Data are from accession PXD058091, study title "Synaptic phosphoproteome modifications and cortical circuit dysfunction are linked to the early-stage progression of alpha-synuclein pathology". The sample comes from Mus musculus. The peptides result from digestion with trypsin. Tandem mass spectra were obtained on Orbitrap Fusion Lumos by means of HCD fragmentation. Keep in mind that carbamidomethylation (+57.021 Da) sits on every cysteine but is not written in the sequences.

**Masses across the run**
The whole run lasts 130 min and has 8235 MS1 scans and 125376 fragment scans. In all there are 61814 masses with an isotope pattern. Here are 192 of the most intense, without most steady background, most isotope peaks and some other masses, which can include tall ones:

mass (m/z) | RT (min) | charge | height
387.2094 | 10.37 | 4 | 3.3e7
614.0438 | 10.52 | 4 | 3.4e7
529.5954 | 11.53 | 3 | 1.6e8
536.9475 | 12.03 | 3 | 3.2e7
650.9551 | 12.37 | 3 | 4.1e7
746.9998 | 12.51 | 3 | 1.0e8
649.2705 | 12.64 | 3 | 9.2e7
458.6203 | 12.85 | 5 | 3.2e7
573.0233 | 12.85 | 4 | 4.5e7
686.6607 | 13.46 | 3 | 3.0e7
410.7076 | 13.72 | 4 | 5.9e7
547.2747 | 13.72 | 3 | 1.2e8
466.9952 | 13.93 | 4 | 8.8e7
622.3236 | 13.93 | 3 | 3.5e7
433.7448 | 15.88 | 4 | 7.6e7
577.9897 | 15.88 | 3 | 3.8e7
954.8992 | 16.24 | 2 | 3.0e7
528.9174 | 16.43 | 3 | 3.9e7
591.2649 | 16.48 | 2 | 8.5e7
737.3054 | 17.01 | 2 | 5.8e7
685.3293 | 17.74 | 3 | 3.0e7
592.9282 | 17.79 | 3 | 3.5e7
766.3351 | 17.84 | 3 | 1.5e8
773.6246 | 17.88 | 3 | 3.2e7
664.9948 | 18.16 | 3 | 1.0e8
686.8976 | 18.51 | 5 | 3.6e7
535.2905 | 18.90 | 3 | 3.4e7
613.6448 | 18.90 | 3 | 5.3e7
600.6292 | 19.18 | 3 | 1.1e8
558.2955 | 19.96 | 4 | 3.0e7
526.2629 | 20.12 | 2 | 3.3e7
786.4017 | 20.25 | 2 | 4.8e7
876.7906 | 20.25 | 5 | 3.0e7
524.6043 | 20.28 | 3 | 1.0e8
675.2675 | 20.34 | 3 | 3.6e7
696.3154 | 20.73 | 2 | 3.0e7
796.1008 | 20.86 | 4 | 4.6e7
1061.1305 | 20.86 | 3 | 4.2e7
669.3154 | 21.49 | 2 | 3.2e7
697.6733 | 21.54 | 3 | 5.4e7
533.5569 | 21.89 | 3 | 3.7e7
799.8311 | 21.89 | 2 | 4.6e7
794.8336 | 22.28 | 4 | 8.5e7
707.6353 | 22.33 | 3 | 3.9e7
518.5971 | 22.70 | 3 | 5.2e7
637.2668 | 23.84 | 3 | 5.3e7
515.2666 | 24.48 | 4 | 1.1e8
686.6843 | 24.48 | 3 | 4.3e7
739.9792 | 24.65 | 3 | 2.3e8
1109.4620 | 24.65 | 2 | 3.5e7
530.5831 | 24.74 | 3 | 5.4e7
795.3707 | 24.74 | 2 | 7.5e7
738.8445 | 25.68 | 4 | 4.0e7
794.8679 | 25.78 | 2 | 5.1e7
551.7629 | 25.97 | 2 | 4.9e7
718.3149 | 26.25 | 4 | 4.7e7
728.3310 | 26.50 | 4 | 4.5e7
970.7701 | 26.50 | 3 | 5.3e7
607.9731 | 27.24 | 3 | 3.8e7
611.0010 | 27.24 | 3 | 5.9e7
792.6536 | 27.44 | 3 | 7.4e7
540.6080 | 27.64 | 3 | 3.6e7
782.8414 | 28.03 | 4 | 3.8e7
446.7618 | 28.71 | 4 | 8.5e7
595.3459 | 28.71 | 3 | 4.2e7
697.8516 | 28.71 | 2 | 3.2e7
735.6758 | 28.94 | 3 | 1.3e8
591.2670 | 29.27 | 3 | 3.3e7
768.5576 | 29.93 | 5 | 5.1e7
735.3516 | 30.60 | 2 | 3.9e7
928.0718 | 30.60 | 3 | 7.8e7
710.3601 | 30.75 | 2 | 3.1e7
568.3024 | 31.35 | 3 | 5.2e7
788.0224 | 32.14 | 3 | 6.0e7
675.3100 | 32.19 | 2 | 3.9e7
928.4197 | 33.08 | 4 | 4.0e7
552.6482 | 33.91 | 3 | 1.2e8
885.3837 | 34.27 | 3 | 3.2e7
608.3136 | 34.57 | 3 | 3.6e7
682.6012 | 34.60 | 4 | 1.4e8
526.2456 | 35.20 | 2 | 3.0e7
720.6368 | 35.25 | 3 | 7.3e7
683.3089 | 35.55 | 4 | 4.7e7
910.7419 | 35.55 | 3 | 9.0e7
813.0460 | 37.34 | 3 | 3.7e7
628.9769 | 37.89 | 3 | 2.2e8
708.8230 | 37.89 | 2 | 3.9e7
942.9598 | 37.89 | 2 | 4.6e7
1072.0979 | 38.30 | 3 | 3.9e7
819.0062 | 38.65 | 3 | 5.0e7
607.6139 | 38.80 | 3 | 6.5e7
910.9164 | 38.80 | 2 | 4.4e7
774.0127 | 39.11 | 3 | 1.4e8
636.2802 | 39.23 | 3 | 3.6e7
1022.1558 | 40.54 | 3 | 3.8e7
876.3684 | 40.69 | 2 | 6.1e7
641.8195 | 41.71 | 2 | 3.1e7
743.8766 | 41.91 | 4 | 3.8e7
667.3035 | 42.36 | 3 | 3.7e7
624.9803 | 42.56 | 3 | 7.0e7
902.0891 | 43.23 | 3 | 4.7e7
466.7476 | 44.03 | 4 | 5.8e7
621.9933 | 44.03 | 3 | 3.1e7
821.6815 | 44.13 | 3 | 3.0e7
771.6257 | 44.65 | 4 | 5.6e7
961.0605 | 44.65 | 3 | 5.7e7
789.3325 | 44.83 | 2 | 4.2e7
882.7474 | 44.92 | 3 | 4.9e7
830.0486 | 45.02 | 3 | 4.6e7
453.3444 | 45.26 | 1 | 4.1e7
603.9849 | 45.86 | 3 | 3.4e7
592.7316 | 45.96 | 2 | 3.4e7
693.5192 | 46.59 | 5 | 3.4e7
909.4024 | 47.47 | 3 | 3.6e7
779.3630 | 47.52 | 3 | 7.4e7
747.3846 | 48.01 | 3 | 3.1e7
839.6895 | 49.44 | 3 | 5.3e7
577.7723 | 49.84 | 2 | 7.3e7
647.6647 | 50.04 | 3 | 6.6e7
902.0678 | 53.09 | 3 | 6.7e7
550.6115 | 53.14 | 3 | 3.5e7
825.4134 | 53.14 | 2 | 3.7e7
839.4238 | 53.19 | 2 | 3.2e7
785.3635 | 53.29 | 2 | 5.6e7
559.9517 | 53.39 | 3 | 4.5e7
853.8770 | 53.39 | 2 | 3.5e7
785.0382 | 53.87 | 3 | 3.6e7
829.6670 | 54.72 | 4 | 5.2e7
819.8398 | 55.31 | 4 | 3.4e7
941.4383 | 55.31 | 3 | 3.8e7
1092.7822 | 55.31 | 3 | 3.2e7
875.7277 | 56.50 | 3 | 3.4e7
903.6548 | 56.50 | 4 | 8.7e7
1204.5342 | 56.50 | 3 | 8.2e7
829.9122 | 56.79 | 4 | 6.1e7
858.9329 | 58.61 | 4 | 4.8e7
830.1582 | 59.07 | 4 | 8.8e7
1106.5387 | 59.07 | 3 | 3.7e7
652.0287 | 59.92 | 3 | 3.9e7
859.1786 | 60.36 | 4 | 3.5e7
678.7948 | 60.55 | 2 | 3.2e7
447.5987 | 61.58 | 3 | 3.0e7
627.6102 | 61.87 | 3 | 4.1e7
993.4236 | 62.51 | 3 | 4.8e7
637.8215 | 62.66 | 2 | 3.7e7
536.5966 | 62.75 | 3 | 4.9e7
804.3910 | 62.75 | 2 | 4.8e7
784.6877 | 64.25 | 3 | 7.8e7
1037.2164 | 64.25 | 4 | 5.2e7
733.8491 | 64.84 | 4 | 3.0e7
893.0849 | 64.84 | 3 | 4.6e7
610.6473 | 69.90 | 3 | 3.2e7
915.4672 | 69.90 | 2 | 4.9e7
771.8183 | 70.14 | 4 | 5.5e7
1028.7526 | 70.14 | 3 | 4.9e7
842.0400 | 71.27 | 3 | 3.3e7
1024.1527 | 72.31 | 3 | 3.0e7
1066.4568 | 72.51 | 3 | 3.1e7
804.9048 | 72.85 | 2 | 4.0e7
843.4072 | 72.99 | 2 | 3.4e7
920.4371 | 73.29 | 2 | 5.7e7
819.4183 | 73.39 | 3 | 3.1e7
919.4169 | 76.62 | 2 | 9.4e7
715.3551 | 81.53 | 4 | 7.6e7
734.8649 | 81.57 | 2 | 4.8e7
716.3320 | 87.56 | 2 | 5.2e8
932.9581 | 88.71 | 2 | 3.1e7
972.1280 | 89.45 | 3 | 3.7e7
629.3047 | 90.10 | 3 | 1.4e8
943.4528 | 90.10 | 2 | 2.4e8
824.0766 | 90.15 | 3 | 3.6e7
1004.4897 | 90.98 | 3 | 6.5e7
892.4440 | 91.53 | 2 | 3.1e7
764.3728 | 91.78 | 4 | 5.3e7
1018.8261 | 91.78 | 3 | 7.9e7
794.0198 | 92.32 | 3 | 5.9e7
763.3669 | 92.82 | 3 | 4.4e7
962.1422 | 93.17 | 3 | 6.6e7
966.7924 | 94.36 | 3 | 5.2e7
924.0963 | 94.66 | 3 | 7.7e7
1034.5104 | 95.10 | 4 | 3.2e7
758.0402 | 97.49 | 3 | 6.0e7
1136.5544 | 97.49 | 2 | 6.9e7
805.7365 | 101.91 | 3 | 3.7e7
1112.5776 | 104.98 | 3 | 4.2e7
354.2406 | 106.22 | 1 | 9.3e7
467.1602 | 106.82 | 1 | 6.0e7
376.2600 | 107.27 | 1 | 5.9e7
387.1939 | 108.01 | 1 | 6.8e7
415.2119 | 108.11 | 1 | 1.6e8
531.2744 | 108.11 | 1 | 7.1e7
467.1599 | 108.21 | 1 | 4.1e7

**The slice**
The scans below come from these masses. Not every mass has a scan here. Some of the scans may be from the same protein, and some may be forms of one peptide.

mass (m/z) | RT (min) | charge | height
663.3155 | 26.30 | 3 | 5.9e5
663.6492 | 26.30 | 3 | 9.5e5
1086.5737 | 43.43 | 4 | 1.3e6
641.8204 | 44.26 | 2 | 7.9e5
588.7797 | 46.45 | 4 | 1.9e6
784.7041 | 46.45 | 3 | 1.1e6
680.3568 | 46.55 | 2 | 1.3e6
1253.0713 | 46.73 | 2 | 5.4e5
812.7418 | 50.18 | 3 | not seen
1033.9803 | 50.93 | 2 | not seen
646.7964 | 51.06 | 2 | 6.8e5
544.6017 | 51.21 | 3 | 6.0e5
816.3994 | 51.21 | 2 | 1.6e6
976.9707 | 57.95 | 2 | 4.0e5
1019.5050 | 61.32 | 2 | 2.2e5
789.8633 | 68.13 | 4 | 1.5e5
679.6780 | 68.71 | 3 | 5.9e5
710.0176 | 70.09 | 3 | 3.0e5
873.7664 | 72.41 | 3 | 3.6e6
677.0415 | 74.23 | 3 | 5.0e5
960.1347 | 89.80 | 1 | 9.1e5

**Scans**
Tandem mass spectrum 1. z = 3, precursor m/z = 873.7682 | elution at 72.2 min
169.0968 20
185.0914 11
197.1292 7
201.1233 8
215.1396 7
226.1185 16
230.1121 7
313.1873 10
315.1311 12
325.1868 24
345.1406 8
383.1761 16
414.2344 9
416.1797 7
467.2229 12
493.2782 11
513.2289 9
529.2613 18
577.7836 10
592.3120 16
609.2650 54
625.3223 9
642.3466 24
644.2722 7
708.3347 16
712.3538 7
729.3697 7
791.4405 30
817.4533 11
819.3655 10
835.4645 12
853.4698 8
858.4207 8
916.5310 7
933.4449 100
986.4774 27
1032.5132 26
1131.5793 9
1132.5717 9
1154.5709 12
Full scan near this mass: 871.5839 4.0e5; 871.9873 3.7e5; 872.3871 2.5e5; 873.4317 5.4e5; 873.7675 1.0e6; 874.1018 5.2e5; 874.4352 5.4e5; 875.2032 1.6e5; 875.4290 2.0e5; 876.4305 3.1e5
Top candidate: LTQADISEQPAMTTVVPQVPTS[Phospho]PK selected as M+1
Probability: 95%
Lower-ranked matches: none
Protein: Ras association (RalGDS/AF-6) and pleckstrin homology domains 1 (Raph1, F2Z3U3)
Ion assignments: int. PA 169.0968; b(2)-H2O 197.1292; int. IS 201.1233; b(2) 215.1396; int. QP 226.1185; int. TQ 230.1121; y(3)-H3PO4 313.1873; int. QAD 315.1311; b(3)-H2O 325.1868; int. SEQ 345.1406; b(4) 414.2344; int. TQAD 416.1797; y(8)++ 467.2229; b(5) 529.2613; y(5) 609.2650; b(6)-NH3 625.3223; b(6) 642.3466; y(6) 708.3347; b(7)-NH3 712.3538; y(7)-NH3 819.3655; y(8)-H3PO4 835.4645; b(8) 858.4207; y(8) 933.4449; b(9) 986.4774; y(9) 1032.5132; y(10) 1131.5793; b(11) 1154.5709

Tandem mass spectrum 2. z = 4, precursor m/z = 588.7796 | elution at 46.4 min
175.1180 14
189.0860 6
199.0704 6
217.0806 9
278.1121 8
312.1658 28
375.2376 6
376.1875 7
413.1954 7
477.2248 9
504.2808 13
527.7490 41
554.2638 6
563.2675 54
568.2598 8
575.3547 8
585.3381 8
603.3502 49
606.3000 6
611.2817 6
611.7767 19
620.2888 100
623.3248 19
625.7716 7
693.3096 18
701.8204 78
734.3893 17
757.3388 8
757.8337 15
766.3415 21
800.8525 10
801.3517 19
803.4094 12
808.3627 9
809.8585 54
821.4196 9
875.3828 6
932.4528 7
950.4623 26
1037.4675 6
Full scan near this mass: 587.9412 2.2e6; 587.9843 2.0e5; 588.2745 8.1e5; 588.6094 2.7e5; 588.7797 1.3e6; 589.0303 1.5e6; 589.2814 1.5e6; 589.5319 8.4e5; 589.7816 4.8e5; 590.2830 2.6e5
Top candidate: KFVEVMSEYNATQSDYRER
Probability: 99%
Lower-ranked matches: none
Protein: Syntaxin-1A (Stx1a, O35526)
Ion assignments: y(1) 175.1180; int. SE-CO 189.0860; int. SE-H2O 199.0704; int. SE 217.0806; int. YN 278.1121; y(4)++ 312.1658; b(3) 375.2376; int. FVE 376.1875; y(6)++ 413.1954; y(7)++ 477.2248; b(4) 504.2808; y(8)++ 527.7490; y(9)-H2O++ 554.2638; y(9)++ 563.2675; a(5) 575.3547; b(5)-H2O 585.3381; b(5) 603.3502; y(4)-NH3 606.3000; y(10)-H2O++ 611.2817; y(10)-NH3++ 611.7767; y(10)++ 620.2888; y(4) 623.3248; y(11)-NH3++ 693.3096; y(11)++ 701.8204; b(6) 734.3893; y(12)-H2O++ 757.3388; y(12)-NH3++ 757.8337; y(12)++ 766.3415; y(13)-H2O++ 800.8525; b(7)-H2O 803.4094; y(6)-NH3 808.3627; y(13)++ 809.8585; b(7) 821.4196; y(14)++ 875.3828; b(8)-H2O 932.4528; b(8) 950.4623; y(8)-NH3 1037.4675

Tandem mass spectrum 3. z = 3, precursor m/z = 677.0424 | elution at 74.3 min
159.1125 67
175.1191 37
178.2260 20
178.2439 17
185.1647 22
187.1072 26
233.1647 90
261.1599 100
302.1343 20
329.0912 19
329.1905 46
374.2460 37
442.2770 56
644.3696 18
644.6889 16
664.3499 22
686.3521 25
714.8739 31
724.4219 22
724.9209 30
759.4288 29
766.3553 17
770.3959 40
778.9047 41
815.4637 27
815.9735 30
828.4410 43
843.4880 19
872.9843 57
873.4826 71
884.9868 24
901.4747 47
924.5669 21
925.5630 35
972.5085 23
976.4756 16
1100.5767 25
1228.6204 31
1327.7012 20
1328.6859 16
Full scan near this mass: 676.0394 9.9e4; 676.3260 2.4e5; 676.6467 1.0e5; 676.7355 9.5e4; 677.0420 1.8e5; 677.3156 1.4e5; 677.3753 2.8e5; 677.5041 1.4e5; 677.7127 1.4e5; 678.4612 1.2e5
Top candidate: LFLVQTVQQASKEDIPGR
Probability: 99%
Lower-ranked matches: none
Protein: Latexin (Lxn, P70202)
Ion assignments: y(1) 175.1191; a(2) 233.1647; b(2) 261.1599; y(3) 329.1905; b(3) 374.2460; y(4) 442.2770; y(12)++ 664.3499; y(6) 686.3521; y(13)++ 714.8739; y(14)-NH3++ 770.3959; y(14)++ 778.9047; y(15)++ 828.4410; y(16)++ 884.9868; y(8) 901.4747; y(9) 972.5085; y(10) 1100.5767; y(11) 1228.6204; y(12) 1327.7012

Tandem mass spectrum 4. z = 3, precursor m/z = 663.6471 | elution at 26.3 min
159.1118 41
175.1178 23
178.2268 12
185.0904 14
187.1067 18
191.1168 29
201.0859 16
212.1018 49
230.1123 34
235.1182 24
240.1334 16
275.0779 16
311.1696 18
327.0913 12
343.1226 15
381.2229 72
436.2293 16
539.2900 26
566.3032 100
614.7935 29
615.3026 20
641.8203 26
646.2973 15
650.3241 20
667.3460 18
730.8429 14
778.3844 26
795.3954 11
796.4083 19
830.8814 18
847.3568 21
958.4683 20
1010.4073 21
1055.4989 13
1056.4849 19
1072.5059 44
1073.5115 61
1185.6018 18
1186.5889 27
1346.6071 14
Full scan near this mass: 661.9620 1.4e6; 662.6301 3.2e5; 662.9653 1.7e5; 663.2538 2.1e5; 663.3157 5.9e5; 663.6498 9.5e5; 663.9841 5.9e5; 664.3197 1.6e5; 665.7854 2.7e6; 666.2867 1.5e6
Top candidate: AASVAENCIN[Deamidated]YQQGTPHK
Probability: 45%
Lower-ranked matches: AASVAEN[Deamidated]CINYQQGTPHK (prob. 35%); AASVAENCINYQQGTPHK selected as M+1 (prob. 10%)
Protein: Latexin (Lxn, P70202)
Ion assignments, taking the likeliest candidate: int. SV-CO 159.1118; int. SV 187.1067; y(3)++ 191.1168; int. AE 201.0859; b(3)-H2O 212.1018; b(3) 230.1123; int. PH 235.1182; int. NC 275.0779; b(4)-H2O 311.1696; y(3) 381.2229; y(5) 539.2900; y(6)-NH3 650.3241; y(6) 667.3460; y(12)++ 730.8429; y(7)-NH3 778.3844; y(7) 795.3954; y(14)++ 830.8814; y(8) 958.4683; y(9)-H2O 1055.4989; y(9)-NH3 1056.4849; y(9) 1073.5115; y(10) 1186.5889; y(11) 1346.6071

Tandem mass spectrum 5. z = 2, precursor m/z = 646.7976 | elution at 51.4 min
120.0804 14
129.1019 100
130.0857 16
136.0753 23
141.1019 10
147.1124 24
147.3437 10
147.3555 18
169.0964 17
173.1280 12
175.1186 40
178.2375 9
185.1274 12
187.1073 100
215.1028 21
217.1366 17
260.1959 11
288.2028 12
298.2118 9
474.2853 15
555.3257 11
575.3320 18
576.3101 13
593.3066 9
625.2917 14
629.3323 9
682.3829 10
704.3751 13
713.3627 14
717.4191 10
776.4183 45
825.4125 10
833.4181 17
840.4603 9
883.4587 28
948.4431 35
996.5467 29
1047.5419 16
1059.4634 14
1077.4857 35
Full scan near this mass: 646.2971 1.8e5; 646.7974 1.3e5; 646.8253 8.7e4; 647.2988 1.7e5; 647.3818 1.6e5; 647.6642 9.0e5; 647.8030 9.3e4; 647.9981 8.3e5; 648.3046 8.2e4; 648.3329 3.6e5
Top candidate: not identified
Part of the spectrum fits: DVEDEETWIR, 2+, precursor 646.30. Ions: y(1) 175.1186; b(2) 215.1028; y(2) 288.2028; y(3) 474.2853; y(4) 575.3320; y(5) 704.3751; y(6) 833.4181; y(7) 948.4431; y(8) 1077.4857

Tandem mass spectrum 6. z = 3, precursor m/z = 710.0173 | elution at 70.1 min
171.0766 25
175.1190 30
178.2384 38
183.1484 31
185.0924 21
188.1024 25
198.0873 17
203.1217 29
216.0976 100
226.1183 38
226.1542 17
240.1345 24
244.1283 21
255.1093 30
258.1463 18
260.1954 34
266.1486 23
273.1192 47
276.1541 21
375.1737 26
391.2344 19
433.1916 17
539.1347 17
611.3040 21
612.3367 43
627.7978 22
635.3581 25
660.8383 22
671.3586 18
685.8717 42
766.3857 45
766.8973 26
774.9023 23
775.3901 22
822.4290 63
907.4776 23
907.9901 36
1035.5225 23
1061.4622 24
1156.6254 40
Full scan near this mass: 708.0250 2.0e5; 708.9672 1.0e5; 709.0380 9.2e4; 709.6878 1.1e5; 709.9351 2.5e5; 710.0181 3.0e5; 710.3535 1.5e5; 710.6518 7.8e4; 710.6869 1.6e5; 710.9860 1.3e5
Top candidate: NTGIICTIGPASRS[Phospho]VEMLK selected as M+1
Probability: 55%
Lower-ranked matches: NTGIICTIGPAS[Phospho]RSVEMLK selected as M+1 (prob. 40%)
Too few site-determining ions to place the modification firmly.
Protein: Pyruvate kinase PKM (Pkm, P52480)
Ion assignments, taking the likeliest candidate: a(2) 188.1024; b(2)-H2O 198.0873; b(2) 216.0976; int. GPA 226.1183; b(3)-H2O 255.1093; y(2) 260.1954; b(3) 273.1192; y(3) 391.2344; y(11)++ 627.7978; y(12)-H3PO4++ 635.3581; b(13)++ 671.3586; y(13)-H3PO4++ 685.8717; y(15)-H3PO4++ 822.4290; y(17)-H3PO4++ 907.4776; y(11)-H3PO4 1156.6254

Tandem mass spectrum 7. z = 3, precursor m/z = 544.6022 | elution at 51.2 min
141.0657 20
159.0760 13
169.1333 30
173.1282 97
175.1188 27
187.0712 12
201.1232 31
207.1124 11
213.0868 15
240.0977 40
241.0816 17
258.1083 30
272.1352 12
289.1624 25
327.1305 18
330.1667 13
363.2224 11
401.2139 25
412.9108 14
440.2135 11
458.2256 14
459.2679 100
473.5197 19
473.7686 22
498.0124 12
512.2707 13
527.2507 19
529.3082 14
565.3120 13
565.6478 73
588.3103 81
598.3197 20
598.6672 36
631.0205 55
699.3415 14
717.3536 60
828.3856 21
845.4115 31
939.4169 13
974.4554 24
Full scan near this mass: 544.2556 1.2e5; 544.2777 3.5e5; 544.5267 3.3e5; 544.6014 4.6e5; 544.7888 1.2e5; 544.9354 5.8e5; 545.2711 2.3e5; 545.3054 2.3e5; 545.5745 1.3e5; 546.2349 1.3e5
Top candidate: SIEQSIEQEEGLNR
Probability: 99%
Lower-ranked matches: none
Protein: Syntaxin-1A (Stx1a, O35526)
Ion assignments: int. EG-CO 159.0760; a(2) 173.1282; y(1) 175.1188; int. EG 187.0712; b(2) 201.1232; int. EQ-H2O 240.0977; int. EQ 258.1083; y(2)-NH3 272.1352; y(2) 289.1624; b(3) 330.1667; b(4)-H2O 440.2135; b(4) 458.2256; y(4) 459.2679; b(5)-H2O 527.2507; y(5) 588.3103; y(6)-H2O 699.3415; y(6) 717.3536; y(7)-NH3 828.3856; y(7) 845.4115; y(8) 974.4554

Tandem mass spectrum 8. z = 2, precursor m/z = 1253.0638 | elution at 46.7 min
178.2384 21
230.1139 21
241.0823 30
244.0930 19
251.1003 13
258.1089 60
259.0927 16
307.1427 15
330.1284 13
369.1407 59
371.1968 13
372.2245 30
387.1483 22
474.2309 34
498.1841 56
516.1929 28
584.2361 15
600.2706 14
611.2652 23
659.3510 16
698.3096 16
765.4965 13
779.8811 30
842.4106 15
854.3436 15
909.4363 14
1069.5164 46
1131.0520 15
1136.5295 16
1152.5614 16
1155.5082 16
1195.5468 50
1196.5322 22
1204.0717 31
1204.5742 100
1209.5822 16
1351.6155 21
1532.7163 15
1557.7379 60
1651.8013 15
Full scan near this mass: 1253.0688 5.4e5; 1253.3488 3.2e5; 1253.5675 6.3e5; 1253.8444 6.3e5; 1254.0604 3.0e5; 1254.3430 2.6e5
Top candidate: EEQELQDIQSRSKEQLNS[Phospho]YT
Probability: 25%
Lower-ranked matches: EEQELQDIQS[Phospho]RSKEQLNSYT (prob. 15%); EEQELQDIQSRS[Phospho]KEQLNSYT (prob. 15%); something else (prob. 45%)
Too few site-determining ions to place the modification firmly.
Protein: Neuronal membrane glycoprotein M6-b (Gpm6b, P35803), if the peptide is right
Ion assignments, taking the likeliest candidate: b(2)-H2O 241.0823; b(2) 259.0927; b(3)-H2O 369.1407; b(3) 387.1483; b(4)-H2O 498.1841; b(4) 516.1929; b(5)-H2O 611.2652; b(14)-NH3++ 842.4106; b(7)-H2O 854.3436; precursor-H3PO4++ 1204.0717

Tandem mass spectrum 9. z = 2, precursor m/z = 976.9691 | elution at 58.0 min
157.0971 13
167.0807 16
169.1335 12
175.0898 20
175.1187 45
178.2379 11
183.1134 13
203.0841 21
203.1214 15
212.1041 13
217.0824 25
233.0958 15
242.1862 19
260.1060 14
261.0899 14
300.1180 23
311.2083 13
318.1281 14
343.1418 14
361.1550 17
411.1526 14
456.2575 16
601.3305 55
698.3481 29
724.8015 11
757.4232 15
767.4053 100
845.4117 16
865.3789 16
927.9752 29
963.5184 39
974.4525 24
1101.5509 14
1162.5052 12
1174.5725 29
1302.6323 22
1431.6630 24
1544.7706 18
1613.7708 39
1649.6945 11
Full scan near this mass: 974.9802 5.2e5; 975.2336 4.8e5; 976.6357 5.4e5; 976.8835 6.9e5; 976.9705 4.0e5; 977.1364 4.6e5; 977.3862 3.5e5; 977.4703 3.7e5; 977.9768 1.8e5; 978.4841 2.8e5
Against scan 7, this peptide measures about 321.14 Da heavier. Recurring here: that scan's y(1), y(7) and y(8).
Top candidate: LKS[Phospho]IEQSIEQEEGLNR
Probability: 99%
Lower-ranked matches: none
Protein: Syntaxin-1A (Stx1a, O35526)
Ion assignments: y(1) 175.1187; b(2) 242.1862; b(3)-H3PO4 311.2083; y(7) 845.4117; precursor-H3PO4++ 927.9752; y(8) 974.4525; y(10) 1174.5725; y(11) 1302.6323; y(12) 1431.6630; y(13) 1544.7706; y(14)-H3PO4 1613.7708

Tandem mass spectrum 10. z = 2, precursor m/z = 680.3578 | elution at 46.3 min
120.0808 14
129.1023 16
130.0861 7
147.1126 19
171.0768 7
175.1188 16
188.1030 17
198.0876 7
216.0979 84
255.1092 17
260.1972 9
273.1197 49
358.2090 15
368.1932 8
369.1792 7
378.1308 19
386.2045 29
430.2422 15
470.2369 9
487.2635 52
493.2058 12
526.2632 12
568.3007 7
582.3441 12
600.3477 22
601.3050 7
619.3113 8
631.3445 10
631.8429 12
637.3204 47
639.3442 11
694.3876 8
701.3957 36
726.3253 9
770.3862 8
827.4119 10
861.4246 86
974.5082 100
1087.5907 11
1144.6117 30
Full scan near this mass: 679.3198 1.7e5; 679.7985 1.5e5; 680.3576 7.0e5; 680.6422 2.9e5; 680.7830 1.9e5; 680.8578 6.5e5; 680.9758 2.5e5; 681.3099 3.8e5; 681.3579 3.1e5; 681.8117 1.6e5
Top candidate: NTGIICTIGPASR
Probability: 99%
Lower-ranked matches: none
Protein: Pyruvate kinase PKM (Pkm, P52480)
Ion assignments: y(1) 175.1188; a(2) 188.1030; b(2)-H2O 198.0876; b(2) 216.0979; b(3)-H2O 255.1092; b(3) 273.1197; a(4) 358.2090; b(4)-H2O 368.1932; b(4)-NH3 369.1792; b(4) 386.2045; y(4) 430.2422; y(5)-NH3 470.2369; y(5) 487.2635; y(6) 600.3477; y(7) 701.3957; y(8) 861.4246; y(9) 974.5082; y(10) 1087.5907; y(11) 1144.6117

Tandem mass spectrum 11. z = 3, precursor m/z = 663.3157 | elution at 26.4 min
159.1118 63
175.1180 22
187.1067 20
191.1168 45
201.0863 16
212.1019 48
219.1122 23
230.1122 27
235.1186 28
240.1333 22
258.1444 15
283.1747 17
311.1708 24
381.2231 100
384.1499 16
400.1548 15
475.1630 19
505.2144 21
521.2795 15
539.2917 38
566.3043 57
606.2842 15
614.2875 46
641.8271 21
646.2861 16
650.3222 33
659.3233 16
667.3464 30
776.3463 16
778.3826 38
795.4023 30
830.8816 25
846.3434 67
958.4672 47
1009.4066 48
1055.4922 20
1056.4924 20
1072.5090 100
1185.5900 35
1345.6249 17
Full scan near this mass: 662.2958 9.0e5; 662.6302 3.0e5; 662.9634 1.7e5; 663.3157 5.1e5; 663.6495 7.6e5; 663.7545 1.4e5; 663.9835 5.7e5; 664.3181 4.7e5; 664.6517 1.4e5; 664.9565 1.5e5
Top candidate: AASVAENCINYQQGTPHK
Probability: 99%
Lower-ranked matches: none
Protein: Latexin (Lxn, P70202)
Ion assignments: int. SV-CO 159.1118; int. SV 187.1067; y(3)++ 191.1168; int. AE 201.0863; b(3)-H2O 212.1019; b(3) 230.1122; int. PH 235.1186; int. ASV-H2O 240.1333; int. ASV 258.1444; b(4)-H2O 311.1708; y(3) 381.2231; y(5)-H2O 521.2795; y(5) 539.2917; y(6)-NH3 650.3222; y(6) 667.3464; y(7)-NH3 778.3826; y(7) 795.4023; y(8) 958.4672; y(9)-NH3 1055.4922; y(9)-NH3 isotope 1056.4924; y(9) 1072.5090; y(10) 1185.5900; y(11) 1345.6249

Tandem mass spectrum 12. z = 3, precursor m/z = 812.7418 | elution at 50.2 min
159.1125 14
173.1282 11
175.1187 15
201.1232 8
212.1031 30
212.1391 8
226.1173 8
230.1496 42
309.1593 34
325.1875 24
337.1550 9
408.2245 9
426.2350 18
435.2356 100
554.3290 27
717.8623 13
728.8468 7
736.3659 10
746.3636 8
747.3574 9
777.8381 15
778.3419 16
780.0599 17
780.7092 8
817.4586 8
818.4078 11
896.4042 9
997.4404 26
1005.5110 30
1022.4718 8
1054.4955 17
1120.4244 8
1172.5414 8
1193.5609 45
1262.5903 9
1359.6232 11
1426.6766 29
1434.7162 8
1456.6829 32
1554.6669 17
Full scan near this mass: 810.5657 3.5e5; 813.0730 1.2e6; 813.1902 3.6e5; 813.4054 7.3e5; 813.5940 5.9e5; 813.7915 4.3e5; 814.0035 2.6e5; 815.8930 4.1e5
Top candidate: VTKPNLTKPPS[Phospho]PVTCVSDPYR
Probability: 99%
Lower-ranked matches: none
Protein: Terminal uridylyltransferase 7 (Tut7, Q5BLK4)
Ion assignments: a(2) 173.1282; y(1) 175.1187; b(2) 201.1232; int. PN 212.1031; int. TK-H2O 212.1391; int. TK 230.1496; int. PNL 325.1875; int. PNLT 426.2350; y(3) 435.2356; int. PNLTK 554.3290; y(13)-H3PO4++ 728.8468; y(6) 736.3659; y(13)++ 777.8381; y(13)++ isotope 778.3419; y(8) 997.4404; y(18)-H3PO4++ 1005.5110; y(18)++ 1054.4955; y(10) 1193.5609; y(11)-H3PO4 1262.5903; y(12)-H3PO4 1359.6232; y(13)-H3PO4 1456.6829; y(13) 1554.6669

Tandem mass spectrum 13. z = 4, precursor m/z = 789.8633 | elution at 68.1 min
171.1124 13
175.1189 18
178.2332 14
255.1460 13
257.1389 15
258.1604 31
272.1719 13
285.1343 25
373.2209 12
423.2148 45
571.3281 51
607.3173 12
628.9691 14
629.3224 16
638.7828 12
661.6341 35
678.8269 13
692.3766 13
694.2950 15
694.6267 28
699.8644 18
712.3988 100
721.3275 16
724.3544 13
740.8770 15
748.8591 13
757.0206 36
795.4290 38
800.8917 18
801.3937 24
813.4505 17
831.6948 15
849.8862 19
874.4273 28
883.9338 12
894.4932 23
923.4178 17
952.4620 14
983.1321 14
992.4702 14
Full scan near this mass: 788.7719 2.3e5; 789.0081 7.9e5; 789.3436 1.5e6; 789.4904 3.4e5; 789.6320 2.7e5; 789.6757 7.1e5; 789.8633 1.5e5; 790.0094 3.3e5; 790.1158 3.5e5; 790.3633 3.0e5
Top candidate: LGLAVIHGEAQCTELDMDDGRHS[Phospho]PPMVK
Probability: 45%
Lower-ranked matches: LGLAVIHGEAQCT[Phospho]ELDMDDGRHSPPMVK (prob. 15%); something else (prob. 40%)
Too few site-determining ions to place the modification firmly.
Protein: Phosphoribosyl pyrophosphate synthase-associated protein 1 (Prpsap1, Q9D0M1), if the peptide is right
Ion assignments, taking the likeliest candidate: b(2) 171.1124; y(5) 571.3281

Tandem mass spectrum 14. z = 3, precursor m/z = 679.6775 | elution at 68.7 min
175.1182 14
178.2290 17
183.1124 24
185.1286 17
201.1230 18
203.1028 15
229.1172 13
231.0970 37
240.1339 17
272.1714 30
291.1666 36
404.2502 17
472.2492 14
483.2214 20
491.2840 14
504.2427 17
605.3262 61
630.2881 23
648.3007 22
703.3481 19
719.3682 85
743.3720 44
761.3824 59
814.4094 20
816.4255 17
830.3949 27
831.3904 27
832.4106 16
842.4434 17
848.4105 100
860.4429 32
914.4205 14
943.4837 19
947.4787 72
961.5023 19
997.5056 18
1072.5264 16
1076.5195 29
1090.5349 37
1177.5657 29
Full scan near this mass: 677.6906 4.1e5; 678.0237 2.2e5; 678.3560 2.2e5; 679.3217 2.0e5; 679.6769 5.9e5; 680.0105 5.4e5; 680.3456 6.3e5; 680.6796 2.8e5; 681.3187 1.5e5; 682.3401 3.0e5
Top candidate: EKGADFLVTEVENGGSLGSK
Probability: 99%
Lower-ranked matches: none
Protein: Pyruvate kinase PKM (Pkm, P52480)
Ion assignments: int. VT-H2O 183.1124; int. VT 201.1230; int. TE-CO 203.1028; int. EV 229.1172; int. TE 231.0970; b(2)-H2O 240.1339; y(3) 291.1666; y(4) 404.2502; b(9)-H2O++ 472.2492; b(5)-H2O 483.2214; y(5) 491.2840; y(7) 605.3262; b(6)-H2O 630.2881; b(6) 648.3007; y(8) 719.3682; b(7)-H2O 743.3720; b(7) 761.3824; y(9)-H2O 830.3949; y(9)-NH3 831.3904; b(8)-H2O 842.4434; y(9) 848.4105; b(8) 860.4429; b(9)-H2O 943.4837; y(10) 947.4787; b(9) 961.5023; b(10)-H2O 1072.5264; y(11) 1076.5195; b(10) 1090.5349; y(12) 1177.5657

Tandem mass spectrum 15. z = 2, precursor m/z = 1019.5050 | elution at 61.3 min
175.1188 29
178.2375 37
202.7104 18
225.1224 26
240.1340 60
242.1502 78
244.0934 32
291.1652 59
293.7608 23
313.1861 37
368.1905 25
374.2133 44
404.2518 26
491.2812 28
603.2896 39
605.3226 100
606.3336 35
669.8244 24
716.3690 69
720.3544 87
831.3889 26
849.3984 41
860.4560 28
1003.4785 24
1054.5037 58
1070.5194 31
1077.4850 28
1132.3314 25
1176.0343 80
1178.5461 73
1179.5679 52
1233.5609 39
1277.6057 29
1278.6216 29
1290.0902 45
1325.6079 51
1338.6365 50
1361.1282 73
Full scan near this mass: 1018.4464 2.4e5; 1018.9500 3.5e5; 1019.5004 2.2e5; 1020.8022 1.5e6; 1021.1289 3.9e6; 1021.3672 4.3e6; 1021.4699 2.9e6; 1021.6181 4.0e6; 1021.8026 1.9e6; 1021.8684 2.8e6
Against scan 14, the neutral mass is about 0.98 Da heavier. The peaks in common include that scan's b(8), y(3), y(4), y(5) and y(7). Shifted by that mass: that scan's y(8) to 720.3544, y(9) to 849.3984, y(11) to 1077.4850, y(12) to 1178.5461.
Top candidate: EKGADFLVTEVEN[Deamidated]GGSLGSK
Probability: 90%
Lower-ranked matches: none
Protein: Pyruvate kinase PKM (Pkm, P52480)
Ion assignments: b(2)-H2O 240.1340; int. GAD 244.0934; y(3) 291.1652; b(4)-H2O 368.1905; y(4) 404.2518; y(5) 491.2812; y(7) 605.3226; y(8) 720.3544; y(9)-H2O 831.3889; y(9) 849.3984; b(8) 860.4560; y(11) 1077.4850; y(12) 1178.5461; y(13) 1277.6057

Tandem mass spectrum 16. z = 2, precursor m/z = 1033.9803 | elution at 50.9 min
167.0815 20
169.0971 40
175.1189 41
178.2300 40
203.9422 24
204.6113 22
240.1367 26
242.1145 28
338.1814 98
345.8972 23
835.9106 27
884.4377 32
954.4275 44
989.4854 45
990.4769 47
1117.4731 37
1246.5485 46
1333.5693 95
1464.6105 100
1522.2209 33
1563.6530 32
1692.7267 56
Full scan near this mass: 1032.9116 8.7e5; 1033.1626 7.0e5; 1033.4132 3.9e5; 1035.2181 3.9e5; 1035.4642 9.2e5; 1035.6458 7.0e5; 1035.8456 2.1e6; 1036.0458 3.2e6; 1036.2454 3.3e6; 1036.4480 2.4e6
Top candidate: KFVEVMSEYNATQSDYR
Probability: 99%
Lower-ranked matches: none
Protein: Syntaxin-1A (Stx1a, O35526)
Ion assignments: y(1) 175.1189; y(2) 338.1814; y(8) 954.4275; y(9) 1117.4731; y(10) 1246.5485; y(11) 1333.5693; y(12) 1464.6105; y(13) 1563.6530; y(14) 1692.7267

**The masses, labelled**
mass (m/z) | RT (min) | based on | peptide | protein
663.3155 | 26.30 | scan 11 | AASVAENCINYQQGTPHK | Lxn
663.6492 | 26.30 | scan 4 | AASVAENCIN[Deamidated]YQQGTPHK (modification uncertain) | Lxn
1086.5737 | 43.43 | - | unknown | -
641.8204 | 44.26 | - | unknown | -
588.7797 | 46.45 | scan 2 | KFVEVMSEYNATQSDYRER | Stx1a
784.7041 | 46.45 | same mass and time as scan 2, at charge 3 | KFVEVMSEYNATQSDYRER | Stx1a
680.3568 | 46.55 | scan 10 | NTGIICTIGPASR | Pkm
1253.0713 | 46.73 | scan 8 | EEQELQDIQSRSKEQLNS[Phospho]YT (only a guess) | Gpm6b, if the peptide is right
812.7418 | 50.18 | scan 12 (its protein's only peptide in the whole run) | VTKPNLTKPPS[Phospho]PVTCVSDPYR | Tut7 (rests on one peptide)
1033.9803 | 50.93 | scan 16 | KFVEVMSEYNATQSDYR | Stx1a
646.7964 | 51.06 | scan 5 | unknown | -
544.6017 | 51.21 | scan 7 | SIEQSIEQEEGLNR | Stx1a
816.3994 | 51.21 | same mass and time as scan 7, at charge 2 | SIEQSIEQEEGLNR | Stx1a
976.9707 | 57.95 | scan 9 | LKS[Phospho]IEQSIEQEEGLNR | Stx1a
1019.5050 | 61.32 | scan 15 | EKGADFLVTEVEN[Deamidated]GGSLGSK | Pkm
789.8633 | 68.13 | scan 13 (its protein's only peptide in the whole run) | LGLAVIHGEAQCTELDMDDGRHS[Phospho]PPMVK (only a guess) | Prpsap1, if the peptide is right (rests on one peptide)
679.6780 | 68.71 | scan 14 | EKGADFLVTEVENGGSLGSK | Pkm
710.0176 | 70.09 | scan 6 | NTGIICTIGPASRS[Phospho]VEMLK selected as M+1 (site uncertain) | Pkm
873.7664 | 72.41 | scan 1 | LTQADISEQPAMTTVVPQVPTS[Phospho]PK selected as M+1 | Raph1
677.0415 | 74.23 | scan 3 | LFLVQTVQQASKEDIPGR | Lxn
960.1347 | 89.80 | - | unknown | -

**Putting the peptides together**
- Scans 2, 7, 9 and 16: 4 peptides of Syntaxin-1A (Stx1a, O35526). These scans cover residues 93-108 and 126-144 of its 288 residues.
- Scans 3, 4 and 11: 2 peptides of Latexin (Lxn, P70202). These scans cover residues 13-48 of its 222 residues.
- Scans 6, 10, 14 and 15: 3 peptides of Pyruvate kinase PKM (Pkm, P52480). These scans cover residues 44-62 and 187-206 of its 531 residues.